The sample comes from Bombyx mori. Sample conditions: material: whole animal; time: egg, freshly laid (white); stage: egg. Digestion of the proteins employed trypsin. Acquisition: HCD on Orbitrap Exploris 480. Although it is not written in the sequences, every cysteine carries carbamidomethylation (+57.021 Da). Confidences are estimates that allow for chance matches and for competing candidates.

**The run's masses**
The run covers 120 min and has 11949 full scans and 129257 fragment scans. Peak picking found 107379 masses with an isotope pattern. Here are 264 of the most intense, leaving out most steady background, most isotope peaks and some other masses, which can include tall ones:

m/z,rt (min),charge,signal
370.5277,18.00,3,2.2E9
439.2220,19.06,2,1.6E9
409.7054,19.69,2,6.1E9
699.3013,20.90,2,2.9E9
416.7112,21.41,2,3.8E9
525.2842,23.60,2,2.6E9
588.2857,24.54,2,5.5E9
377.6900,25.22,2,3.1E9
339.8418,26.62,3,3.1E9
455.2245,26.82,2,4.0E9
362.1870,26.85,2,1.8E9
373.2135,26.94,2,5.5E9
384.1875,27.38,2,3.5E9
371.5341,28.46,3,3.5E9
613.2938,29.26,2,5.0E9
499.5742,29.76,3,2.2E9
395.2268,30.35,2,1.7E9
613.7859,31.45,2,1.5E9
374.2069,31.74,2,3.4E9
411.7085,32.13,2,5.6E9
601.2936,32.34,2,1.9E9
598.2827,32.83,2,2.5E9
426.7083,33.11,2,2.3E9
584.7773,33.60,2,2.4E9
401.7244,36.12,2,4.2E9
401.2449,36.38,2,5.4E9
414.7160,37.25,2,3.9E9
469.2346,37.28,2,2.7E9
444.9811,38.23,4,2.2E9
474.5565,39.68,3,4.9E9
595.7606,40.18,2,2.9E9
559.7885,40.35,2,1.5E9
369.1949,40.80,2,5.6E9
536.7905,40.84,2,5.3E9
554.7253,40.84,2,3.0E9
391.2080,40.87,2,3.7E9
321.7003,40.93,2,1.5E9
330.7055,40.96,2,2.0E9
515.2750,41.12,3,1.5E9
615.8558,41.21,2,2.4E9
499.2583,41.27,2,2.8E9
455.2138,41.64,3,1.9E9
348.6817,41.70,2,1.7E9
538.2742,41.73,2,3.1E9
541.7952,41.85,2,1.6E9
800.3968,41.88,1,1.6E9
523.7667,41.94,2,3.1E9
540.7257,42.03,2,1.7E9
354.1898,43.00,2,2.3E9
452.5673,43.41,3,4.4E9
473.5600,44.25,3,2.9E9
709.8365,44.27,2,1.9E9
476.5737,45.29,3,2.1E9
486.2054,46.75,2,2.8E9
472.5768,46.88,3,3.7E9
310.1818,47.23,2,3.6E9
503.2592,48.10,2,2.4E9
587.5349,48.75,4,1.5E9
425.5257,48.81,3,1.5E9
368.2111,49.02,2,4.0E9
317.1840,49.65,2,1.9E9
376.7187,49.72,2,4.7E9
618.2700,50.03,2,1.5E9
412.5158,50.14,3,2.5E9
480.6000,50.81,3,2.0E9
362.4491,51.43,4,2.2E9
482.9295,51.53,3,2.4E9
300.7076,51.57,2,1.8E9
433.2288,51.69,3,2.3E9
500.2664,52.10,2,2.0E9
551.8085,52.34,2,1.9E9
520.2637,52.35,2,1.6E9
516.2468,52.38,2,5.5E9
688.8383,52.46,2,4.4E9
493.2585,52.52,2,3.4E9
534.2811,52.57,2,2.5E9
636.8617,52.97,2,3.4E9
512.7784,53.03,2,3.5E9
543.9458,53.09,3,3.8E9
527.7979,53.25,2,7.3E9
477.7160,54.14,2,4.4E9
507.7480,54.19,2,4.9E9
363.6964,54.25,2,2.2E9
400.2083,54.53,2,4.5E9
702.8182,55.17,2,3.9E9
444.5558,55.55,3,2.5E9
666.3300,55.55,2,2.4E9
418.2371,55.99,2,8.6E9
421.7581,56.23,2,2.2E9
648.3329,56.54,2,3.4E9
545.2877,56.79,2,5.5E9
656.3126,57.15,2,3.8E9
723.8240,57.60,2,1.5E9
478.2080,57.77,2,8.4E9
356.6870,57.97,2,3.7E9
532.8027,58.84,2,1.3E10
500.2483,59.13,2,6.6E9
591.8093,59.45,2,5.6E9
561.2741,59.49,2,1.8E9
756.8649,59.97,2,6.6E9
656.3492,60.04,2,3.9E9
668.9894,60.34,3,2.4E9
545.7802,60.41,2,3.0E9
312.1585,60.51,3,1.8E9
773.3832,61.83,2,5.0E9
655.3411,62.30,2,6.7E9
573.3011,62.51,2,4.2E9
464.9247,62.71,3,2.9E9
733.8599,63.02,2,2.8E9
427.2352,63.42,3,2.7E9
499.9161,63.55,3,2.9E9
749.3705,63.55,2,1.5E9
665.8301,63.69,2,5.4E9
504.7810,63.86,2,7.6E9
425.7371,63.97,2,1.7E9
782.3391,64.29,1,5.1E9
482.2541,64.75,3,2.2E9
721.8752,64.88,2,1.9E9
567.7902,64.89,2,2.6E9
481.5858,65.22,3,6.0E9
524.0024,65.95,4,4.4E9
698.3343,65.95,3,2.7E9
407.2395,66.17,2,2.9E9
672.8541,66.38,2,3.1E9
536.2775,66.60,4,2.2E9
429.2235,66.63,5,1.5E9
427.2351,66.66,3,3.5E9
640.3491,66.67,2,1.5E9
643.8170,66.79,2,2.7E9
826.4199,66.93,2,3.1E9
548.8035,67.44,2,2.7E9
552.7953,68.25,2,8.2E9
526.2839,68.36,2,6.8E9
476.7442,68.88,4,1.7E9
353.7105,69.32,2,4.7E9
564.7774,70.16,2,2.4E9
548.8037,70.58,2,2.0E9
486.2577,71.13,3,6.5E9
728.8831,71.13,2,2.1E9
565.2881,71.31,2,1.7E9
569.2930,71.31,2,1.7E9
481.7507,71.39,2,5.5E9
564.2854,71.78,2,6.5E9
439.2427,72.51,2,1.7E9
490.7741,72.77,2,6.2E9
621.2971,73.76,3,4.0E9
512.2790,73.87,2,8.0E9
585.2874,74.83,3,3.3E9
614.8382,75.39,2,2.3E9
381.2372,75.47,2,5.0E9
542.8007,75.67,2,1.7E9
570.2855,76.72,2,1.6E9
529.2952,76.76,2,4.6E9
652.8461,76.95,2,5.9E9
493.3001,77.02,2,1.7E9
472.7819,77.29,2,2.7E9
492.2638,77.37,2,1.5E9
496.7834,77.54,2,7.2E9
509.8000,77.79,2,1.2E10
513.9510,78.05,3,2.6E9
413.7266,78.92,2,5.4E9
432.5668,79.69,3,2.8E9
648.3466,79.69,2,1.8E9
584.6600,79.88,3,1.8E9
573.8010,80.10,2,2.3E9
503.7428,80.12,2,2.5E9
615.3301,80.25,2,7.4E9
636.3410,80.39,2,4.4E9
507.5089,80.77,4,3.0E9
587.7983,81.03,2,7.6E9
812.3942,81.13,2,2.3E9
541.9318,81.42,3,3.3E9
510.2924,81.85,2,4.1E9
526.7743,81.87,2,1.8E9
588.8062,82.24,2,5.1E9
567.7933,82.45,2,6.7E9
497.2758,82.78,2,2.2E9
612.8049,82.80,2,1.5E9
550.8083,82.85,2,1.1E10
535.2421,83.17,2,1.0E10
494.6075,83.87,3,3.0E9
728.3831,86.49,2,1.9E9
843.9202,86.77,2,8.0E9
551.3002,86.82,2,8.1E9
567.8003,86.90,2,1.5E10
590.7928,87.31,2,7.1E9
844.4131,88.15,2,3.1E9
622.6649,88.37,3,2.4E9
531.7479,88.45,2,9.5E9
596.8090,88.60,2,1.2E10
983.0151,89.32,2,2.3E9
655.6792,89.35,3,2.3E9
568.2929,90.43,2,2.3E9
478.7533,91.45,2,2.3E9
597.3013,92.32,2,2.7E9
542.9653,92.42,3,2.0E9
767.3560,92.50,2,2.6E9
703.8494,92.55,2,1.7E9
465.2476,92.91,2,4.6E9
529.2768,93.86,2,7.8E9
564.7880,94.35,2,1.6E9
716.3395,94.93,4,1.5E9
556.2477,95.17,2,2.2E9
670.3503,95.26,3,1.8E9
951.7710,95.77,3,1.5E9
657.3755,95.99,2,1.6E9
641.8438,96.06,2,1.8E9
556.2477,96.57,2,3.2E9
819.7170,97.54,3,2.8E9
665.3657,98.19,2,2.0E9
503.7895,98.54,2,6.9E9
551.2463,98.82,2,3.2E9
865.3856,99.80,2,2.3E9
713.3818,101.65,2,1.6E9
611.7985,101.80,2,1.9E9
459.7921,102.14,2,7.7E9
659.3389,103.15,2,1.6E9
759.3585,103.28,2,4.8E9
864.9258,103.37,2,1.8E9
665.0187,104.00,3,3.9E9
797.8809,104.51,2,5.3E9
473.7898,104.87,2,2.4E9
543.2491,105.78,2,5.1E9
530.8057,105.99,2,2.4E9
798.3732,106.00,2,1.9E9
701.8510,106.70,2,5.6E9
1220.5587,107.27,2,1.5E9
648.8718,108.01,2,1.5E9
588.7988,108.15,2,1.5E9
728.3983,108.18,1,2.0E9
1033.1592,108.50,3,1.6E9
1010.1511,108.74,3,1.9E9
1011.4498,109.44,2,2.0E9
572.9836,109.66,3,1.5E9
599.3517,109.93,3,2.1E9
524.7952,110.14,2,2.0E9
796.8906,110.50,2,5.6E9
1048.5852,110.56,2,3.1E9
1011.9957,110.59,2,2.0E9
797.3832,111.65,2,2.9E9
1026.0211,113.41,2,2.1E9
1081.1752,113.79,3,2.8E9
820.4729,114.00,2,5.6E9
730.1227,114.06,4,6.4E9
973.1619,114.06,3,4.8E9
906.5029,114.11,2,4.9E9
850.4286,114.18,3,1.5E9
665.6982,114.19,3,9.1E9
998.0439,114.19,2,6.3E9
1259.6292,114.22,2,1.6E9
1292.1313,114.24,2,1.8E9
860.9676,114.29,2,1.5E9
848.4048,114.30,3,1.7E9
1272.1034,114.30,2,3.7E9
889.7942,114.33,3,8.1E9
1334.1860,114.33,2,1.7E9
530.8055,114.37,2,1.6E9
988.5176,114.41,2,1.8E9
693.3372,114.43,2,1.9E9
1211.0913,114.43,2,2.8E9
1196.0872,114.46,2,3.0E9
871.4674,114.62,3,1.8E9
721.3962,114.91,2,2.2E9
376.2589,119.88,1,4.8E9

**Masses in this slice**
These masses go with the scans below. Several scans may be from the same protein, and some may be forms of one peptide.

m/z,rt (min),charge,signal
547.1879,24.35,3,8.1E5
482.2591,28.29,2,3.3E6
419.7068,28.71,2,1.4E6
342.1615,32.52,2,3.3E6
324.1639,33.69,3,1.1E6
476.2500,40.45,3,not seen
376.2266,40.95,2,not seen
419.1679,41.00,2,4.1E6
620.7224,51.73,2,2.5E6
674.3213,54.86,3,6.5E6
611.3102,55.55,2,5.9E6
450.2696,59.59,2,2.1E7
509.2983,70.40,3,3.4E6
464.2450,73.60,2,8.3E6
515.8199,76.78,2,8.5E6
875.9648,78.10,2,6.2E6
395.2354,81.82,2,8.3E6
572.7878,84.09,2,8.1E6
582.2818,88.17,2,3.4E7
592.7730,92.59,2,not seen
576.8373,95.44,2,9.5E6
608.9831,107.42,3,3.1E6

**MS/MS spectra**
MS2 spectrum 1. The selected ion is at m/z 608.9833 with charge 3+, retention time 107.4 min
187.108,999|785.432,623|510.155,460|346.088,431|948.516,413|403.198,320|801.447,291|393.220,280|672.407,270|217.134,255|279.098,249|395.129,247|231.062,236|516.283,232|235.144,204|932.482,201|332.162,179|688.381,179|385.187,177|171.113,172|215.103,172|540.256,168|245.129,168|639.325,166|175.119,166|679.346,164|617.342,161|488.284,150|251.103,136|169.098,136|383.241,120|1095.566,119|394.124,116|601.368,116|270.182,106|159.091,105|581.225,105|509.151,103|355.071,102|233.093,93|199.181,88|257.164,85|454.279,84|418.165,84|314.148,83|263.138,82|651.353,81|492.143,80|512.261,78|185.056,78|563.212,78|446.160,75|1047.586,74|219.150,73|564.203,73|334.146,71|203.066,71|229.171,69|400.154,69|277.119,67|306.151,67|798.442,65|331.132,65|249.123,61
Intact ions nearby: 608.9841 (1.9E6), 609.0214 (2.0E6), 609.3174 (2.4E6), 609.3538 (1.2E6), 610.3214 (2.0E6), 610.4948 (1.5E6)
Best hit: DVPFSAIYFPAYAHVK - confident
Marked peaks: 187.108 -> a(2); 215.103 -> b(2); 314.148 -> int(PFS-18); 332.162 -> int(PFS); 383.241 -> y(3); 393.220 -> y(7)(2+); 403.198 -> int(PFSA); 454.279 -> y(4); 516.283 -> int(PFSAI); 540.256 -> int(PAYAH); 617.342 -> y(5); 639.325 -> int(PAYAHV); 679.346 -> int(PFSAIY); 688.381 -> y(6); 785.432 -> y(7); 1095.566 -> y(9)

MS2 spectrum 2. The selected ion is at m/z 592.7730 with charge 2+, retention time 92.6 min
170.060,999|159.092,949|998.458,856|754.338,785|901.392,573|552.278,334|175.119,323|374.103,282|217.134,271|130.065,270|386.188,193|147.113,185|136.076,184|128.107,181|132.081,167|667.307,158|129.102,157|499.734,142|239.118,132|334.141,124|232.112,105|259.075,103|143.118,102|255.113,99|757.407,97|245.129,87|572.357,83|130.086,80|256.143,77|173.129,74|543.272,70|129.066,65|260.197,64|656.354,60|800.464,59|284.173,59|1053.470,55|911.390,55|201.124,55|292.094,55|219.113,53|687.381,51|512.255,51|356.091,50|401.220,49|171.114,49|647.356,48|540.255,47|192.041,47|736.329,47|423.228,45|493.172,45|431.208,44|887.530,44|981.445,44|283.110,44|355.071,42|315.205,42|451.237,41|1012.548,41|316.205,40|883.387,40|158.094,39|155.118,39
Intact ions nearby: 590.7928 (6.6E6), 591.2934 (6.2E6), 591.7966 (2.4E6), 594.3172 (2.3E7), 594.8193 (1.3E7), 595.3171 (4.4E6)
Best hit: WPFSDTFER - confident
Marked peaks: 158.094 -> y(1)-17; 159.092 -> imm W; 175.119 -> y(1); 217.134 -> int(PF-28); 245.129 -> int(PF); 256.143 -> a(2); 431.208 -> b(3); 499.734 -> y(8)(2+); 552.278 -> y(4); 667.307 -> y(5); 736.329 -> y(6)-18; 754.338 -> y(6); 998.458 -> y(8)

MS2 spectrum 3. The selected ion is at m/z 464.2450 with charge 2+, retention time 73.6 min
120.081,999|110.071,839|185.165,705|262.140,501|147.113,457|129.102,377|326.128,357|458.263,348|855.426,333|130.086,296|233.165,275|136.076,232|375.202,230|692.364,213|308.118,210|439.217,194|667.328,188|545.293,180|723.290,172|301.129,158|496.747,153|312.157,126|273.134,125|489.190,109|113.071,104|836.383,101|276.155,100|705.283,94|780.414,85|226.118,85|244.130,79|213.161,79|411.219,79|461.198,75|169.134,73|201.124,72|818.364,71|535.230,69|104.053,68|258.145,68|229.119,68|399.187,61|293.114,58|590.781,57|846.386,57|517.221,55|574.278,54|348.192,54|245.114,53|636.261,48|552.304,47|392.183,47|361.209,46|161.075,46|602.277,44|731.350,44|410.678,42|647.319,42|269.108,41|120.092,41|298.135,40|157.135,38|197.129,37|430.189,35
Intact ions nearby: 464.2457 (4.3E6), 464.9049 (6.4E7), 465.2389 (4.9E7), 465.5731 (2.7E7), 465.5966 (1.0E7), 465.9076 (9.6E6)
Best hit: FLDIYEK - confident
Marked peaks: 120.081 -> imm F; 129.102 -> y(1)-18; 130.086 -> y(1)-17; 136.076 -> imm Y; 147.113 -> y(1); 233.165 -> a(2); 258.145 -> y(2)-18; 276.155 -> y(2); 348.192 -> a(3); 392.183 -> int(DIY); 439.217 -> y(3); 552.304 -> y(4); 667.328 -> y(5); 780.414 -> y(6)

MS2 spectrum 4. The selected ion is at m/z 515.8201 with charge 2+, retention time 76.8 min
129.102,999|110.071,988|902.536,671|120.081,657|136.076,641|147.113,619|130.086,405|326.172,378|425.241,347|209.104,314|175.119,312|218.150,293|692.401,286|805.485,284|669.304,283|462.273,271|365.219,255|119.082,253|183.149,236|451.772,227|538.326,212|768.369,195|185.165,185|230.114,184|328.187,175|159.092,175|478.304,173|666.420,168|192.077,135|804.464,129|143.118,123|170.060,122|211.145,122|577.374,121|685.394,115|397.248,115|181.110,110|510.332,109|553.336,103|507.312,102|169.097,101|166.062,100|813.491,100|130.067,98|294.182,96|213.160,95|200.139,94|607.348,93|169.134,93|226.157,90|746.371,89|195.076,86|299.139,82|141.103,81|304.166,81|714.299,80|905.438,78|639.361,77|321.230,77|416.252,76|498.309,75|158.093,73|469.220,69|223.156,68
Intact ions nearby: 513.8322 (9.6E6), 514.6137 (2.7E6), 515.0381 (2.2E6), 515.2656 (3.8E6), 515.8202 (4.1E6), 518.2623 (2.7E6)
Best hit: KPLDVLFAK - confident
Marked peaks: 120.081 -> imm F; 129.102 -> y(1)-18; 130.086 -> y(1)-17; 147.113 -> y(1); 200.139 -> y(2)-18; 218.150 -> y(2); 226.157 -> b(2); 321.230 -> b(3)-18; 326.172 -> int(PLD); 328.187 -> int(LDV); 365.219 -> y(3); 425.241 -> int(PLDV); 451.772 -> y(8)(2+); 478.304 -> y(4); 507.312 -> parent-17(2+); 538.326 -> int(PLDVL); 553.336 -> b(5); 577.374 -> y(5); 666.420 -> b(6); 685.394 -> int(PLDVLF); 692.401 -> y(6); 805.485 -> y(7); 813.491 -> b(7); 902.536 -> y(8)
Likely interfering peptide: AHIFGLHVAEYMR (3+, m/z 515.27): 175.119 -> y(1); 209.104 -> b(2); 639.361 -> b(6); 669.304 -> y(5); 768.369 -> y(6); 905.438 -> y(7)

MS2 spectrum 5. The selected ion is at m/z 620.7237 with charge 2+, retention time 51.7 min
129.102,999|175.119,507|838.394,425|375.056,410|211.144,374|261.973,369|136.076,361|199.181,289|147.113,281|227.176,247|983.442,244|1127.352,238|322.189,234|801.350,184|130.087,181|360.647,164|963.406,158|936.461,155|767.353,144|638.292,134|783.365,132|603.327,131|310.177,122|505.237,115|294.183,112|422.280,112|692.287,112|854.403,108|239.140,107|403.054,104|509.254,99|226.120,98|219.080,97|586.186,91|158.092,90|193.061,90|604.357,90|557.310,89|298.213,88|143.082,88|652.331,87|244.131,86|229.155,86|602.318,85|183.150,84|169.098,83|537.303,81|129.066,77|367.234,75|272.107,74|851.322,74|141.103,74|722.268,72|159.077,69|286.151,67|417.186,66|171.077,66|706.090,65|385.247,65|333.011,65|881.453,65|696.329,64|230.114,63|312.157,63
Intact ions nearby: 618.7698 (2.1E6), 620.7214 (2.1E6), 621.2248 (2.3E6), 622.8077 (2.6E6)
Best hit: no confident match

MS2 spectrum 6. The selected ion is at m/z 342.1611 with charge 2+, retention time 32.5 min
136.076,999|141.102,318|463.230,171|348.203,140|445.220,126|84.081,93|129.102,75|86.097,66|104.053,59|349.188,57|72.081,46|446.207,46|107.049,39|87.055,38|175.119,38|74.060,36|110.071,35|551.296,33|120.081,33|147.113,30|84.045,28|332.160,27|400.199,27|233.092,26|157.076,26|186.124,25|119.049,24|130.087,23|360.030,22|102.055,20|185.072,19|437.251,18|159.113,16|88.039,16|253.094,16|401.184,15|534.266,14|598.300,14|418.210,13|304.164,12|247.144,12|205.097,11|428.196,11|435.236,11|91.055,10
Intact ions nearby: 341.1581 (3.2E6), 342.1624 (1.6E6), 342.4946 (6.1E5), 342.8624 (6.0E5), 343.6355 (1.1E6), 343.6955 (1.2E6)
Best hit: no reliable match

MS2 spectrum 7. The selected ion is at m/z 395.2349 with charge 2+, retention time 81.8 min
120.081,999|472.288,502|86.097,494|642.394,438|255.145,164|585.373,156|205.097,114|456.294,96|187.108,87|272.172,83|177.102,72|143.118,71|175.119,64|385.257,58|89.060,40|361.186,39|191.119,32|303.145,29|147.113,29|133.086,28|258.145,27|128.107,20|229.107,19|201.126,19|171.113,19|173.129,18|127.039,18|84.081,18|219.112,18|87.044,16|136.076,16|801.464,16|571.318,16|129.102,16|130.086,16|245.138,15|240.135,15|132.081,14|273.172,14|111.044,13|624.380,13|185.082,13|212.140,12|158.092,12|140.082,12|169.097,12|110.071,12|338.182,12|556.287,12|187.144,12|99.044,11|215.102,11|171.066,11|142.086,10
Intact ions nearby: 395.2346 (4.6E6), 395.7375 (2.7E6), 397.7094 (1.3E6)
Best hit: FGISLPR - confident
Marked peaks: 86.097 -> imm L/I; 120.081 -> imm F; 143.118 -> int(GI-28); 158.092 -> y(1)-17; 171.113 -> int(GI); 173.129 -> int(IS-28); 175.119 -> y(1); 177.102 -> a(2); 201.126 -> int(IS); 205.097 -> b(2); 240.135 -> int(GIS-18); 255.145 -> y(2)-17; 258.145 -> int(GIS); 272.172 -> y(2); 385.257 -> y(3); 472.288 -> y(4); 585.373 -> y(5); 624.380 -> y(6)-18; 642.394 -> y(6)

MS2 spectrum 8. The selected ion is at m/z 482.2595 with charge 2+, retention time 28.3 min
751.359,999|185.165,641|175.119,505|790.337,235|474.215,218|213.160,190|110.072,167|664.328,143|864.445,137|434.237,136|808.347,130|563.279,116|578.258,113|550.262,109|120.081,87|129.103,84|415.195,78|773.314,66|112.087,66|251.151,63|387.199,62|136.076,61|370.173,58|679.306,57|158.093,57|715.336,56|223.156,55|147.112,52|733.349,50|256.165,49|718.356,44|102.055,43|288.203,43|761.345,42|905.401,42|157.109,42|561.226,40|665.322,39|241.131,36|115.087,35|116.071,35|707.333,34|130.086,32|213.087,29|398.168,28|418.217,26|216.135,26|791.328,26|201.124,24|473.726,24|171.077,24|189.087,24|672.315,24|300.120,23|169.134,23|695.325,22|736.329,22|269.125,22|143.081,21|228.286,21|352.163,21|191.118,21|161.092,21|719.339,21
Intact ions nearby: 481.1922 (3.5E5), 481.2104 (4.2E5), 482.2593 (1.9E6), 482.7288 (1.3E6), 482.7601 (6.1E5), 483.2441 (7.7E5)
Best hit: VLSTETSAR - likely
Marked peaks: 102.055 -> imm E; 112.087 -> imm R-17; 157.109 -> y(1)-18; 158.093 -> y(1)-17; 161.092 -> int(ST-28); 171.077 -> int(ST-18); 175.119 -> y(1); 185.165 -> a(2); 189.087 -> int(ST); 201.124 -> int(LS); 213.160 -> b(2); 434.237 -> y(4); 563.279 -> y(5); 664.328 -> y(6); 733.349 -> y(7)-18; 751.359 -> y(7); 864.445 -> y(8)

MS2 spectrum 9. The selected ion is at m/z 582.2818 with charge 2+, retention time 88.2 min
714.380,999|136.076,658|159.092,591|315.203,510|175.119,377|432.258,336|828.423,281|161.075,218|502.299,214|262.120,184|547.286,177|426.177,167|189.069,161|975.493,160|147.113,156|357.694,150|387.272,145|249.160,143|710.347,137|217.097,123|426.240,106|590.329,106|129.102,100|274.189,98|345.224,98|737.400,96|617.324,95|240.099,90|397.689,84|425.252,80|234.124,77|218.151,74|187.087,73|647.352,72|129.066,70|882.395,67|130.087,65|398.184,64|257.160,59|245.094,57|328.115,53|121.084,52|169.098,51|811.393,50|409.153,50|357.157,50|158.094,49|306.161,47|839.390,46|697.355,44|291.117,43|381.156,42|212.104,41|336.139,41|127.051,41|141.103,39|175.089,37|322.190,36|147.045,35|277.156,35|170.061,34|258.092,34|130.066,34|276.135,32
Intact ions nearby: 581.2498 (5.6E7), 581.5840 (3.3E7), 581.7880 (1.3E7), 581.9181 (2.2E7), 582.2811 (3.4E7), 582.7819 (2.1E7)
Best hit: GMFNPDDLVR - confident
Marked peaks: 158.094 -> y(1)-17; 161.075 -> a(2); 175.119 -> y(1); 189.069 -> b(2); 257.160 -> y(2)-17; 274.189 -> y(2); 328.115 -> int(PDD); 336.139 -> b(3); 357.694 -> y(6)(2+); 387.272 -> y(3); 502.299 -> y(4); 617.324 -> y(5); 697.355 -> y(6)-17; 714.380 -> y(6); 811.393 -> y(7)-17; 828.423 -> y(7); 975.493 -> y(8)

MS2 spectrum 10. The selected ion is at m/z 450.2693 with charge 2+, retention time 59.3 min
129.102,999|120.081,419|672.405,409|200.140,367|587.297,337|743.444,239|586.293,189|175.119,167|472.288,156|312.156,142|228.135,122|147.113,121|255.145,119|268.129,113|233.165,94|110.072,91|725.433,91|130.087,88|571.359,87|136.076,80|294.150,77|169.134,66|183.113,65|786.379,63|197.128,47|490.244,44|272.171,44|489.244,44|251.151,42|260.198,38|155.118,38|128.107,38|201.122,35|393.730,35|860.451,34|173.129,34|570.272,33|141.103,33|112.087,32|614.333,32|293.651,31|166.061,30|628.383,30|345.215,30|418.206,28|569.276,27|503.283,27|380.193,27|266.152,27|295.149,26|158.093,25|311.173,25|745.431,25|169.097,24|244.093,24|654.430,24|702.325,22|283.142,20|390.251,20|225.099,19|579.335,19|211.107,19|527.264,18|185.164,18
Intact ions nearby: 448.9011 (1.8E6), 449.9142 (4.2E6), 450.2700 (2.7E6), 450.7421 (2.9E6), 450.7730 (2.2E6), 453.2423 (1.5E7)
Best hit: LHEIFLK - likely; LHEFIIK - unlikely
Marked peaks, assuming the first: 110.072 -> imm H; 120.081 -> imm F; 129.102 -> y(1)-18; 130.087 -> y(1)-17; 147.113 -> y(1); 251.151 -> b(2); 260.198 -> y(2); 380.193 -> b(3); 393.730 -> y(6)(2+)

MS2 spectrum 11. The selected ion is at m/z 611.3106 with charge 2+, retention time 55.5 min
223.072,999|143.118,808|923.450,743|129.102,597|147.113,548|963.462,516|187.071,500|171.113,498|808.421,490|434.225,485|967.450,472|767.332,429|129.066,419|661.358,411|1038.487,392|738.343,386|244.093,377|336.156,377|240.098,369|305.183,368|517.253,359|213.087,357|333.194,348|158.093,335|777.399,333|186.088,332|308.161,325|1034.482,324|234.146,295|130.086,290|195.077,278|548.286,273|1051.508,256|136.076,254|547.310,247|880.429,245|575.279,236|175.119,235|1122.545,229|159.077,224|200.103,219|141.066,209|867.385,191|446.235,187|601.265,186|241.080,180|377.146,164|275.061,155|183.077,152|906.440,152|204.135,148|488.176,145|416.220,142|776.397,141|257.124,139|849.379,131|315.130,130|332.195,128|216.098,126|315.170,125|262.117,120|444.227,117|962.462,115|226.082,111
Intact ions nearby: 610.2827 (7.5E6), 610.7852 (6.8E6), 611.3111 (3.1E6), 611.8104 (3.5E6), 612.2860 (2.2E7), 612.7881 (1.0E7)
Best hit: VAQDFNIEASK - confident
Marked peaks: 129.102 -> y(1)-18; 130.086 -> y(1)-17; 143.118 -> a(2); 147.113 -> y(1); 171.113 -> b(2); 234.146 -> y(2); 305.183 -> y(3); 315.130 -> int(AQD); 377.146 -> int(DFN); 416.220 -> y(4)-18; 434.225 -> y(4); 517.253 -> y(9)-18(2+); 547.310 -> y(5); 661.358 -> y(6); 808.421 -> y(7); 923.450 -> y(8); 1034.482 -> y(9)-17; 1051.508 -> y(9); 1122.545 -> y(10)
Likely interfering peptide: NAASLSNFEDR (2+, m/z 612.29): 175.119 -> y(1); 186.088 -> b(2); 257.124 -> b(3); 767.332 -> y(6); 967.450 -> y(8); 1038.487 -> y(9)

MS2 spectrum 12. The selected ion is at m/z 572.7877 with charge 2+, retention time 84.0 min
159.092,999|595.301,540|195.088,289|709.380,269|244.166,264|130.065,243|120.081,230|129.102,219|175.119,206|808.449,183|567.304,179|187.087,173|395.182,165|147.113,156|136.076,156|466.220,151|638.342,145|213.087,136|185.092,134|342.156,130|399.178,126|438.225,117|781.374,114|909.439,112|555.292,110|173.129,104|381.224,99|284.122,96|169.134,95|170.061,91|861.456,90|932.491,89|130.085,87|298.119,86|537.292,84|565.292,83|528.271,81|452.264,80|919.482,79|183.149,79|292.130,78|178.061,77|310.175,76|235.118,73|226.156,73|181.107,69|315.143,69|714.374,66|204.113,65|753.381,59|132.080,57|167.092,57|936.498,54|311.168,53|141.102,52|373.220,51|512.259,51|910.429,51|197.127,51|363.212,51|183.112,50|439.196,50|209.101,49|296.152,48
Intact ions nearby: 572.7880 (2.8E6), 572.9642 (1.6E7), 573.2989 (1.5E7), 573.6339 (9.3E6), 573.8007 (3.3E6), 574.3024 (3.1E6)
Best hit: DPAFYQLYK - confident
Marked peaks: 120.081 -> imm F; 129.102 -> y(1)-18; 130.085 -> y(1)-17; 136.076 -> imm Y; 147.113 -> y(1); 185.092 -> a(2); 213.087 -> b(2); 284.122 -> b(3); 310.175 -> y(2); 714.374 -> y(5); 861.456 -> y(6); 932.491 -> y(7)
Likely interfering peptide: GHFGPVWQVAWAHPK (3+, m/z 572.96): 195.088 -> b(2); 244.166 -> y(2); 342.156 -> b(3); 381.224 -> y(3); 399.178 -> b(4); 452.264 -> y(4); 595.301 -> b(6); 638.342 -> y(5); 709.380 -> y(6); 781.374 -> b(7); 808.449 -> y(7); 909.439 -> b(8); 936.498 -> y(8)

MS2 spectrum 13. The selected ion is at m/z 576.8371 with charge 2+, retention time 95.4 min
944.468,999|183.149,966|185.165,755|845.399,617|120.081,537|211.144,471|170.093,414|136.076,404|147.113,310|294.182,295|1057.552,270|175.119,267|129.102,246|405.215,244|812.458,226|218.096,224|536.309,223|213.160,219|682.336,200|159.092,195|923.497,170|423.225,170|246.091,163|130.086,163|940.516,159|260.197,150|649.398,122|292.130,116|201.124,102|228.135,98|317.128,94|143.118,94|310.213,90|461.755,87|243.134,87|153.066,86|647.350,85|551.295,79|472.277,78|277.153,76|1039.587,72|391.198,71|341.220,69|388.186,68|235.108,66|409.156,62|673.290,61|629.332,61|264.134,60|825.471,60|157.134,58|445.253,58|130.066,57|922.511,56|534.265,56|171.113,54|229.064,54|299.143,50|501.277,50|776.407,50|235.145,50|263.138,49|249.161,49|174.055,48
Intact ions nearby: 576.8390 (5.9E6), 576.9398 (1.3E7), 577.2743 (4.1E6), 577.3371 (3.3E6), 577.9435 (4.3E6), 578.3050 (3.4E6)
Best hit: IVQYIIEFK - confident
Marked peaks: 120.081 -> imm F; 129.102 -> y(1)-18; 130.086 -> y(1)-17; 136.076 -> imm Y; 147.113 -> y(1); 185.165 -> a(2); 213.160 -> b(2); 277.153 -> y(2)-17; 294.182 -> y(2); 341.220 -> b(3); 391.198 -> int(VQY); 405.215 -> y(3)-18; 423.225 -> y(3); 461.755 -> y(7)-18(2+); 536.309 -> y(4); 649.398 -> y(5); 812.458 -> y(6); 922.511 -> y(7)-18; 923.497 -> y(7)-17; 940.516 -> y(7); 1039.587 -> y(8)

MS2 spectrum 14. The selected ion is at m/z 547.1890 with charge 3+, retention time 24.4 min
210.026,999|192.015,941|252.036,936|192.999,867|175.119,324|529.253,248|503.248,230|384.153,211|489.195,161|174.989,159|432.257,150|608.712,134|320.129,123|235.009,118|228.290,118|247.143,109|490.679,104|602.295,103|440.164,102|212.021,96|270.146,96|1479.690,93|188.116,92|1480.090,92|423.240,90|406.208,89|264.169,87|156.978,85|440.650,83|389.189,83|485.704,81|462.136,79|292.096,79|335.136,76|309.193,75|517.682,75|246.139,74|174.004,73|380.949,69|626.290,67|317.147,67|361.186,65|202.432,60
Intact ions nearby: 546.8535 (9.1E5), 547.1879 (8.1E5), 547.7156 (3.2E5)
Best hit: not identified

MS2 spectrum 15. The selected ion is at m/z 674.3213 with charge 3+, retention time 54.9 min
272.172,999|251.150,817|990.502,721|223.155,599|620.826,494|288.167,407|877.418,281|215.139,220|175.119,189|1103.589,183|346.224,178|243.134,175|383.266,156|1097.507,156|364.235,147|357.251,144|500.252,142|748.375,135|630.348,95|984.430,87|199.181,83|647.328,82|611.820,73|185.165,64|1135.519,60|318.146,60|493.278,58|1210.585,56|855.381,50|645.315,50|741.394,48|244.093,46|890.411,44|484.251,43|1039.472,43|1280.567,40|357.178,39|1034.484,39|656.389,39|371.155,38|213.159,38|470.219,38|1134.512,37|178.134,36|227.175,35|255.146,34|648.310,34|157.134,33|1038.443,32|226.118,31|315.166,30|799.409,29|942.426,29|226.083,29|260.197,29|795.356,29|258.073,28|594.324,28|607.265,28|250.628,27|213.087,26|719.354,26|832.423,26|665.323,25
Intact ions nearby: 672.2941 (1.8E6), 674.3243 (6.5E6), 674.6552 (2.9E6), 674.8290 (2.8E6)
Best hit: no confident match

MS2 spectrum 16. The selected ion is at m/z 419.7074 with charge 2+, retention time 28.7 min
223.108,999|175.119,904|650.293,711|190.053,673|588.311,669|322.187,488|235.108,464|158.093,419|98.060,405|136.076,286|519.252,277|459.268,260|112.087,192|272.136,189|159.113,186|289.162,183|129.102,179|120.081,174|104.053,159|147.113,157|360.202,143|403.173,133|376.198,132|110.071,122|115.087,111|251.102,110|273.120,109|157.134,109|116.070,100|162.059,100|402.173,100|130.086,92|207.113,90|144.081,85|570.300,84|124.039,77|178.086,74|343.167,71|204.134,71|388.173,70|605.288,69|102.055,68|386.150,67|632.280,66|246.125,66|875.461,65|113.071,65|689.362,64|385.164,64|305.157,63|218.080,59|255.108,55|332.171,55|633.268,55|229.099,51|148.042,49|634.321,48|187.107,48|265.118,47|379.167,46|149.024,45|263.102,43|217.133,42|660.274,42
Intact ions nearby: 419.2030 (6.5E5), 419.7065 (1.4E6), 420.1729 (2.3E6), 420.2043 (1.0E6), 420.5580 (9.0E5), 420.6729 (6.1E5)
Best hit: SYEVNAR - probable
Marked peaks: 102.055 -> imm E; 112.087 -> imm R-17; 136.076 -> imm Y; 158.093 -> y(1)-17; 175.119 -> y(1); 223.108 -> a(2); 251.102 -> b(2); 343.167 -> y(3)-17; 360.202 -> y(3); 459.268 -> y(4); 570.300 -> y(5)-18; 588.311 -> y(5)

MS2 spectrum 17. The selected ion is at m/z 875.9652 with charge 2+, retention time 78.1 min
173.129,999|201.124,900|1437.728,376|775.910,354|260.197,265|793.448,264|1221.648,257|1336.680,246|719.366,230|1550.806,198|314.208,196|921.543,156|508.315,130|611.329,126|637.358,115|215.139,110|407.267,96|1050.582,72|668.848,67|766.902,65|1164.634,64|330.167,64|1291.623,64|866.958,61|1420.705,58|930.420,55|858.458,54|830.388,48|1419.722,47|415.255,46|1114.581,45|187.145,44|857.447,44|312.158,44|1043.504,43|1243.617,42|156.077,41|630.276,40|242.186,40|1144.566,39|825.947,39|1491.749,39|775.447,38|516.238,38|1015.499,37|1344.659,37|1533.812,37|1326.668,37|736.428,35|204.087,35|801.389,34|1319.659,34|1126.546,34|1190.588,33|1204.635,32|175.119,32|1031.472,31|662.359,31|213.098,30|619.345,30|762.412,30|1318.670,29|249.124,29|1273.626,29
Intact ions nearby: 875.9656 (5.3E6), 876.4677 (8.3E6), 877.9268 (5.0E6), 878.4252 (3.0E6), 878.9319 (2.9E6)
Best hit: TVLTDGNEKGVETFLK - likely
Marked peaks: 173.129 -> a(2); 187.145 -> int(LT-28); 201.124 -> b(2); 215.139 -> int(LT); 242.186 -> y(2)-18; 249.124 -> int(TF); 260.197 -> y(2); 312.158 -> int(LTD-18); 314.208 -> b(3); 330.167 -> int(LTD); 407.267 -> y(3); 415.255 -> b(4); 508.315 -> y(4); 611.329 -> y(11)(2+); 619.345 -> y(5)-18; 637.358 -> y(5); 668.848 -> y(12)(2+); 719.366 -> y(13)(2+); 736.428 -> y(6); 766.902 -> y(14)-18(2+); 775.447 -> y(7)-18; 775.910 -> y(14)(2+); 793.448 -> y(7); 830.388 -> b(8); 866.958 -> parent-18(2+); 921.543 -> y(8); 1015.499 -> b(10); 1050.582 -> y(9); 1114.581 -> b(11); 1164.634 -> y(10); 1204.635 -> y(11)-17; 1221.648 -> y(11); 1243.617 -> b(12); 1318.670 -> y(12)-18; 1319.659 -> y(12)-17; 1326.668 -> b(13)-18; 1336.680 -> y(12); 1344.659 -> b(13); 1419.722 -> y(13)-18; 1420.705 -> y(13)-17; 1437.728 -> y(13); 1491.749 -> b(14); 1550.806 -> y(14)

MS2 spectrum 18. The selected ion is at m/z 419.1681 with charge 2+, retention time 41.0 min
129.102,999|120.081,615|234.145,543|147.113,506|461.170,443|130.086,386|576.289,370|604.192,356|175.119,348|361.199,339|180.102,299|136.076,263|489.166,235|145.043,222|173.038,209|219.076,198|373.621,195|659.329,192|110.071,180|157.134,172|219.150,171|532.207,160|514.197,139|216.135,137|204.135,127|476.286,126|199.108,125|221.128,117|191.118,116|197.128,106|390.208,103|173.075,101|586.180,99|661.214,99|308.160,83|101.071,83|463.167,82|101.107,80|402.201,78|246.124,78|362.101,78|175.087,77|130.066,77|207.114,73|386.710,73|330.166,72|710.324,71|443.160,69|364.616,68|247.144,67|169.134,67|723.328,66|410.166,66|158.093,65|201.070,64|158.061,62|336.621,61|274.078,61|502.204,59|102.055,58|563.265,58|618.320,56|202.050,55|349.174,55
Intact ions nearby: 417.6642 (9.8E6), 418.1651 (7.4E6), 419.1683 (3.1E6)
Best hit: [Acetyl]-DM[Oxidation]PSDSK - likely; [Acetyl]-DMP[Oxidation]SDSK - unlikely
Marked peaks, assuming the first: 101.107 -> imm K; 129.102 -> y(1)-18; 130.086 -> y(1)-17; 147.113 -> y(1); 216.135 -> y(2)-18; 234.145 -> y(2); 349.174 -> y(3); 410.166 -> parent-18(2+); 461.170 -> a(4); 489.166 -> b(4); 586.180 -> b(5)-18; 604.192 -> b(5)

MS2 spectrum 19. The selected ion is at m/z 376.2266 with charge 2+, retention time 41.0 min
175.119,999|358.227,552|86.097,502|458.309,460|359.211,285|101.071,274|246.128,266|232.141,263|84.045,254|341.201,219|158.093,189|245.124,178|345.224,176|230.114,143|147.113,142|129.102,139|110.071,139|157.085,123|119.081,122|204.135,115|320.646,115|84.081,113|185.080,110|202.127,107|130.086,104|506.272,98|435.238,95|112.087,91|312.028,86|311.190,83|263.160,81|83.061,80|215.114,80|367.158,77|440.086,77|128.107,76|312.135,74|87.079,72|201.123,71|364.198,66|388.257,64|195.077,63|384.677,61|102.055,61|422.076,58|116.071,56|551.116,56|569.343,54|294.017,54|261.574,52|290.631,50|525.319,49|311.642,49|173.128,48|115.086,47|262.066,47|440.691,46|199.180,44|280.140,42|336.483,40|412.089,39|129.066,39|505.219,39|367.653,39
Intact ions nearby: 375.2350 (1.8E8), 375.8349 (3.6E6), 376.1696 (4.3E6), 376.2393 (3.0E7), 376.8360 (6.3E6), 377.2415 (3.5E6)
Best hit: [Acetyl]-ALHAAVK - confident
Marked peaks: 84.081 -> imm K-17; 86.097 -> imm L/I; 110.071 -> imm H; 129.102 -> y(1)-18; 130.086 -> y(1)-17; 147.113 -> y(1); 263.160 -> y(5)(2+); 311.190 -> y(6)-17(2+); 364.198 -> b(3); 388.257 -> y(4); 435.238 -> b(4); 506.272 -> b(5); 525.319 -> y(5)

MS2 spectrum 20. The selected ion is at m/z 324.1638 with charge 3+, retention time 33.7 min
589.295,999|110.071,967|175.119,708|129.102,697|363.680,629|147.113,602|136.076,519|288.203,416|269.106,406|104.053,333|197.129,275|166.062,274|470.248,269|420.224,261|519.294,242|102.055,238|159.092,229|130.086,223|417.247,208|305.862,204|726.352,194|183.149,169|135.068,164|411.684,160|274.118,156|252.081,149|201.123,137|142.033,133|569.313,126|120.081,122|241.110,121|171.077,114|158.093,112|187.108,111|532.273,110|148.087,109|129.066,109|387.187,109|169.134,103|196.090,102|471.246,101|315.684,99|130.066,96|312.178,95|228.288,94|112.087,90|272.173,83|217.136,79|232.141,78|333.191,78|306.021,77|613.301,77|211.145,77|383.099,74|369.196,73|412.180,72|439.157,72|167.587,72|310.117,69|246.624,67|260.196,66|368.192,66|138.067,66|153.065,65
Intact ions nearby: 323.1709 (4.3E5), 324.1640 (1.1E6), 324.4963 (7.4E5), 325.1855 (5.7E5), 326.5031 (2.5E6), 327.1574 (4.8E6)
Best hit: LMHGDELR - confident
Marked peaks: 102.055 -> imm E; 104.053 -> imm M; 110.071 -> imm H; 112.087 -> imm R-17; 158.093 -> y(1)-17; 175.119 -> y(1); 217.136 -> a(2); 288.203 -> y(2); 310.117 -> int(HGD); 363.680 -> y(6)(2+); 417.247 -> y(3); 439.157 -> int(HGDE); 532.273 -> y(4); 589.295 -> y(5); 726.352 -> y(6)

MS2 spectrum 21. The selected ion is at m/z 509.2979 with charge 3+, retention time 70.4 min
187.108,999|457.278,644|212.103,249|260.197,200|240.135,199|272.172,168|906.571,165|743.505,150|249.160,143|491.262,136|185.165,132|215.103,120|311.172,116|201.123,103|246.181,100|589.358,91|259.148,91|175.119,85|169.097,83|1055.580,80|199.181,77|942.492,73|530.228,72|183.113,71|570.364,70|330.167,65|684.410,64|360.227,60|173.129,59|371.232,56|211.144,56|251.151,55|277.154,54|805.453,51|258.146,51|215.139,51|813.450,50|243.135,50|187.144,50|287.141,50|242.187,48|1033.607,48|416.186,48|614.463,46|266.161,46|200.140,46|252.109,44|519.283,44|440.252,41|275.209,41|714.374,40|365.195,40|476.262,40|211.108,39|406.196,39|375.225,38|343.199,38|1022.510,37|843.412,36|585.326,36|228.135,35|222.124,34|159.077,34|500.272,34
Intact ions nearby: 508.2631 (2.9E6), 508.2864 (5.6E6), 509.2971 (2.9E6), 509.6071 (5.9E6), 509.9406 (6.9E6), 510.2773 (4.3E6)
Best hit: LNHKPFTVTIDIK - probable
Marked peaks: 200.140 -> a(2); 211.108 -> b(2)-17; 228.135 -> b(2); 242.187 -> y(2)-18; 260.197 -> y(2); 365.195 -> b(3); 375.225 -> y(3); 476.262 -> b(4)-17; 589.358 -> y(5); 1033.607 -> y(9)

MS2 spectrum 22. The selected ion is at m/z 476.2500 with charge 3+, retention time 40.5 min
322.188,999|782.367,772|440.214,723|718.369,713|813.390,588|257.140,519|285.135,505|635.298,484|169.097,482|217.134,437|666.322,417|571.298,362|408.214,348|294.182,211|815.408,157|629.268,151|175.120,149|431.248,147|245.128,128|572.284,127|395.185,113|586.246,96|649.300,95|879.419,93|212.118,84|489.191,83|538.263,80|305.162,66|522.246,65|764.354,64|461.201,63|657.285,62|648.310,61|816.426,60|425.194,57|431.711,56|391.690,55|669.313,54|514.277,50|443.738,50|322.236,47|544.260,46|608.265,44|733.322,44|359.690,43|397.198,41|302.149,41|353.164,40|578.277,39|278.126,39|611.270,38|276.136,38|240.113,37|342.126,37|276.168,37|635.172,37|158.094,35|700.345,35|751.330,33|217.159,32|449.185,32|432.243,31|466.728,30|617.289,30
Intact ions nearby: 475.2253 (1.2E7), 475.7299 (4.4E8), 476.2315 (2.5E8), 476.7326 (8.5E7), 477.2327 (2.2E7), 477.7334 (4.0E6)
Best hit: none found
Several fragments fit a peptide of similar m/z: APFGM[Oxidation]HFK (2+, m/z 475.73): 169.097 -> b(2); 294.182 -> y(2); 578.277 -> y(4); 635.298 -> y(5); 657.285 -> b(6); 782.367 -> y(6); 879.419 -> y(7)

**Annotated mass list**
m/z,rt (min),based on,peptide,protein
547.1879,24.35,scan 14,no label,-
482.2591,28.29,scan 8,VLSTETSAR (uncertain),-
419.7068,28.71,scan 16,SYEVNAR,Arylphorin (G9I6Y1)
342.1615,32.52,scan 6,no label,-
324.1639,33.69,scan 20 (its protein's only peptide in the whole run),LMHGDELR,DNA helicase (A0A8R2AKE5) (rests on one peptide)
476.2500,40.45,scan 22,no label,-
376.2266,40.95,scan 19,[Acetyl]-ALHAAVK,V-type proton ATPase subunit F (Q1HPT5)
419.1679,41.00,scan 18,[Acetyl]-DM[Oxidation]PSDSK (site uncertain),DENN domain-containing protein Crag (A0A8R2HSG2)
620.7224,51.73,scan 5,no label,-
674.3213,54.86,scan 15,no label,-
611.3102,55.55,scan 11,VAQDFNIEASK,Arylphorin (G9I6Y1)
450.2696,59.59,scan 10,LHEIFLK (uncertain),"EF-hand domain-containing protein (A0A8R2ANR2), if the peptide is right"
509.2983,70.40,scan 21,LNHKPFTVTIDIK,Arylphorin (G9I6Y1)
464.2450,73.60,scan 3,FLDIYEK,Arylphorin (G9I6Y1)
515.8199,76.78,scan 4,KPLDVLFAK,Uncharacterized protein (A0FDR2)
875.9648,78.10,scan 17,TVLTDGNEKGVETFLK (uncertain),-
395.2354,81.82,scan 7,FGISLPR,EF-hand domain-containing protein (A0A8R2ANR2)
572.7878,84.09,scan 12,DPAFYQLYK,Arylphorin (G9I6Y1)
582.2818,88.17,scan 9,GMFNPDDLVR,V-type proton ATPase subunit F (Q1HPT5)
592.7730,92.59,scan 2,WPFSDTFER,DENN domain-containing protein Crag (A0A8R2HSG2)
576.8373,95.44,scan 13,IVQYIIEFK,Arylphorin (G9I6Y1)
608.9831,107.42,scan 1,DVPFSAIYFPAYAHVK,EF-hand domain-containing protein (A0A8R2ANR2)

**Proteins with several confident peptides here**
- Scans 1 and 7: 2 peptides of EF-hand domain-containing protein (A0A8R2ANR2). These scans cover residues 506-521 and 667-673 of its 682 residues. Scan 10 may belong here too.
- Scans 2 and 18: 2 peptides of DENN domain-containing protein Crag (A0A8R2HSG2). These scans cover residues 310-318 and 856-862 of its 1637 residues.
- Scans 3, 11, 12, 13, 16 and 21: 6 peptides of Arylphorin (100862800, G9I6Y1). These scans cover residues 57-67, 329-335, 386-392, 421-429, 431-439 and 501-513 of its 696 residues.
- Scans 9 and 19: 2 peptides of V-type proton ATPase subunit F (732987, Q1HPT5). These scans cover residues 2-8 and 115-124 of its 124 residues.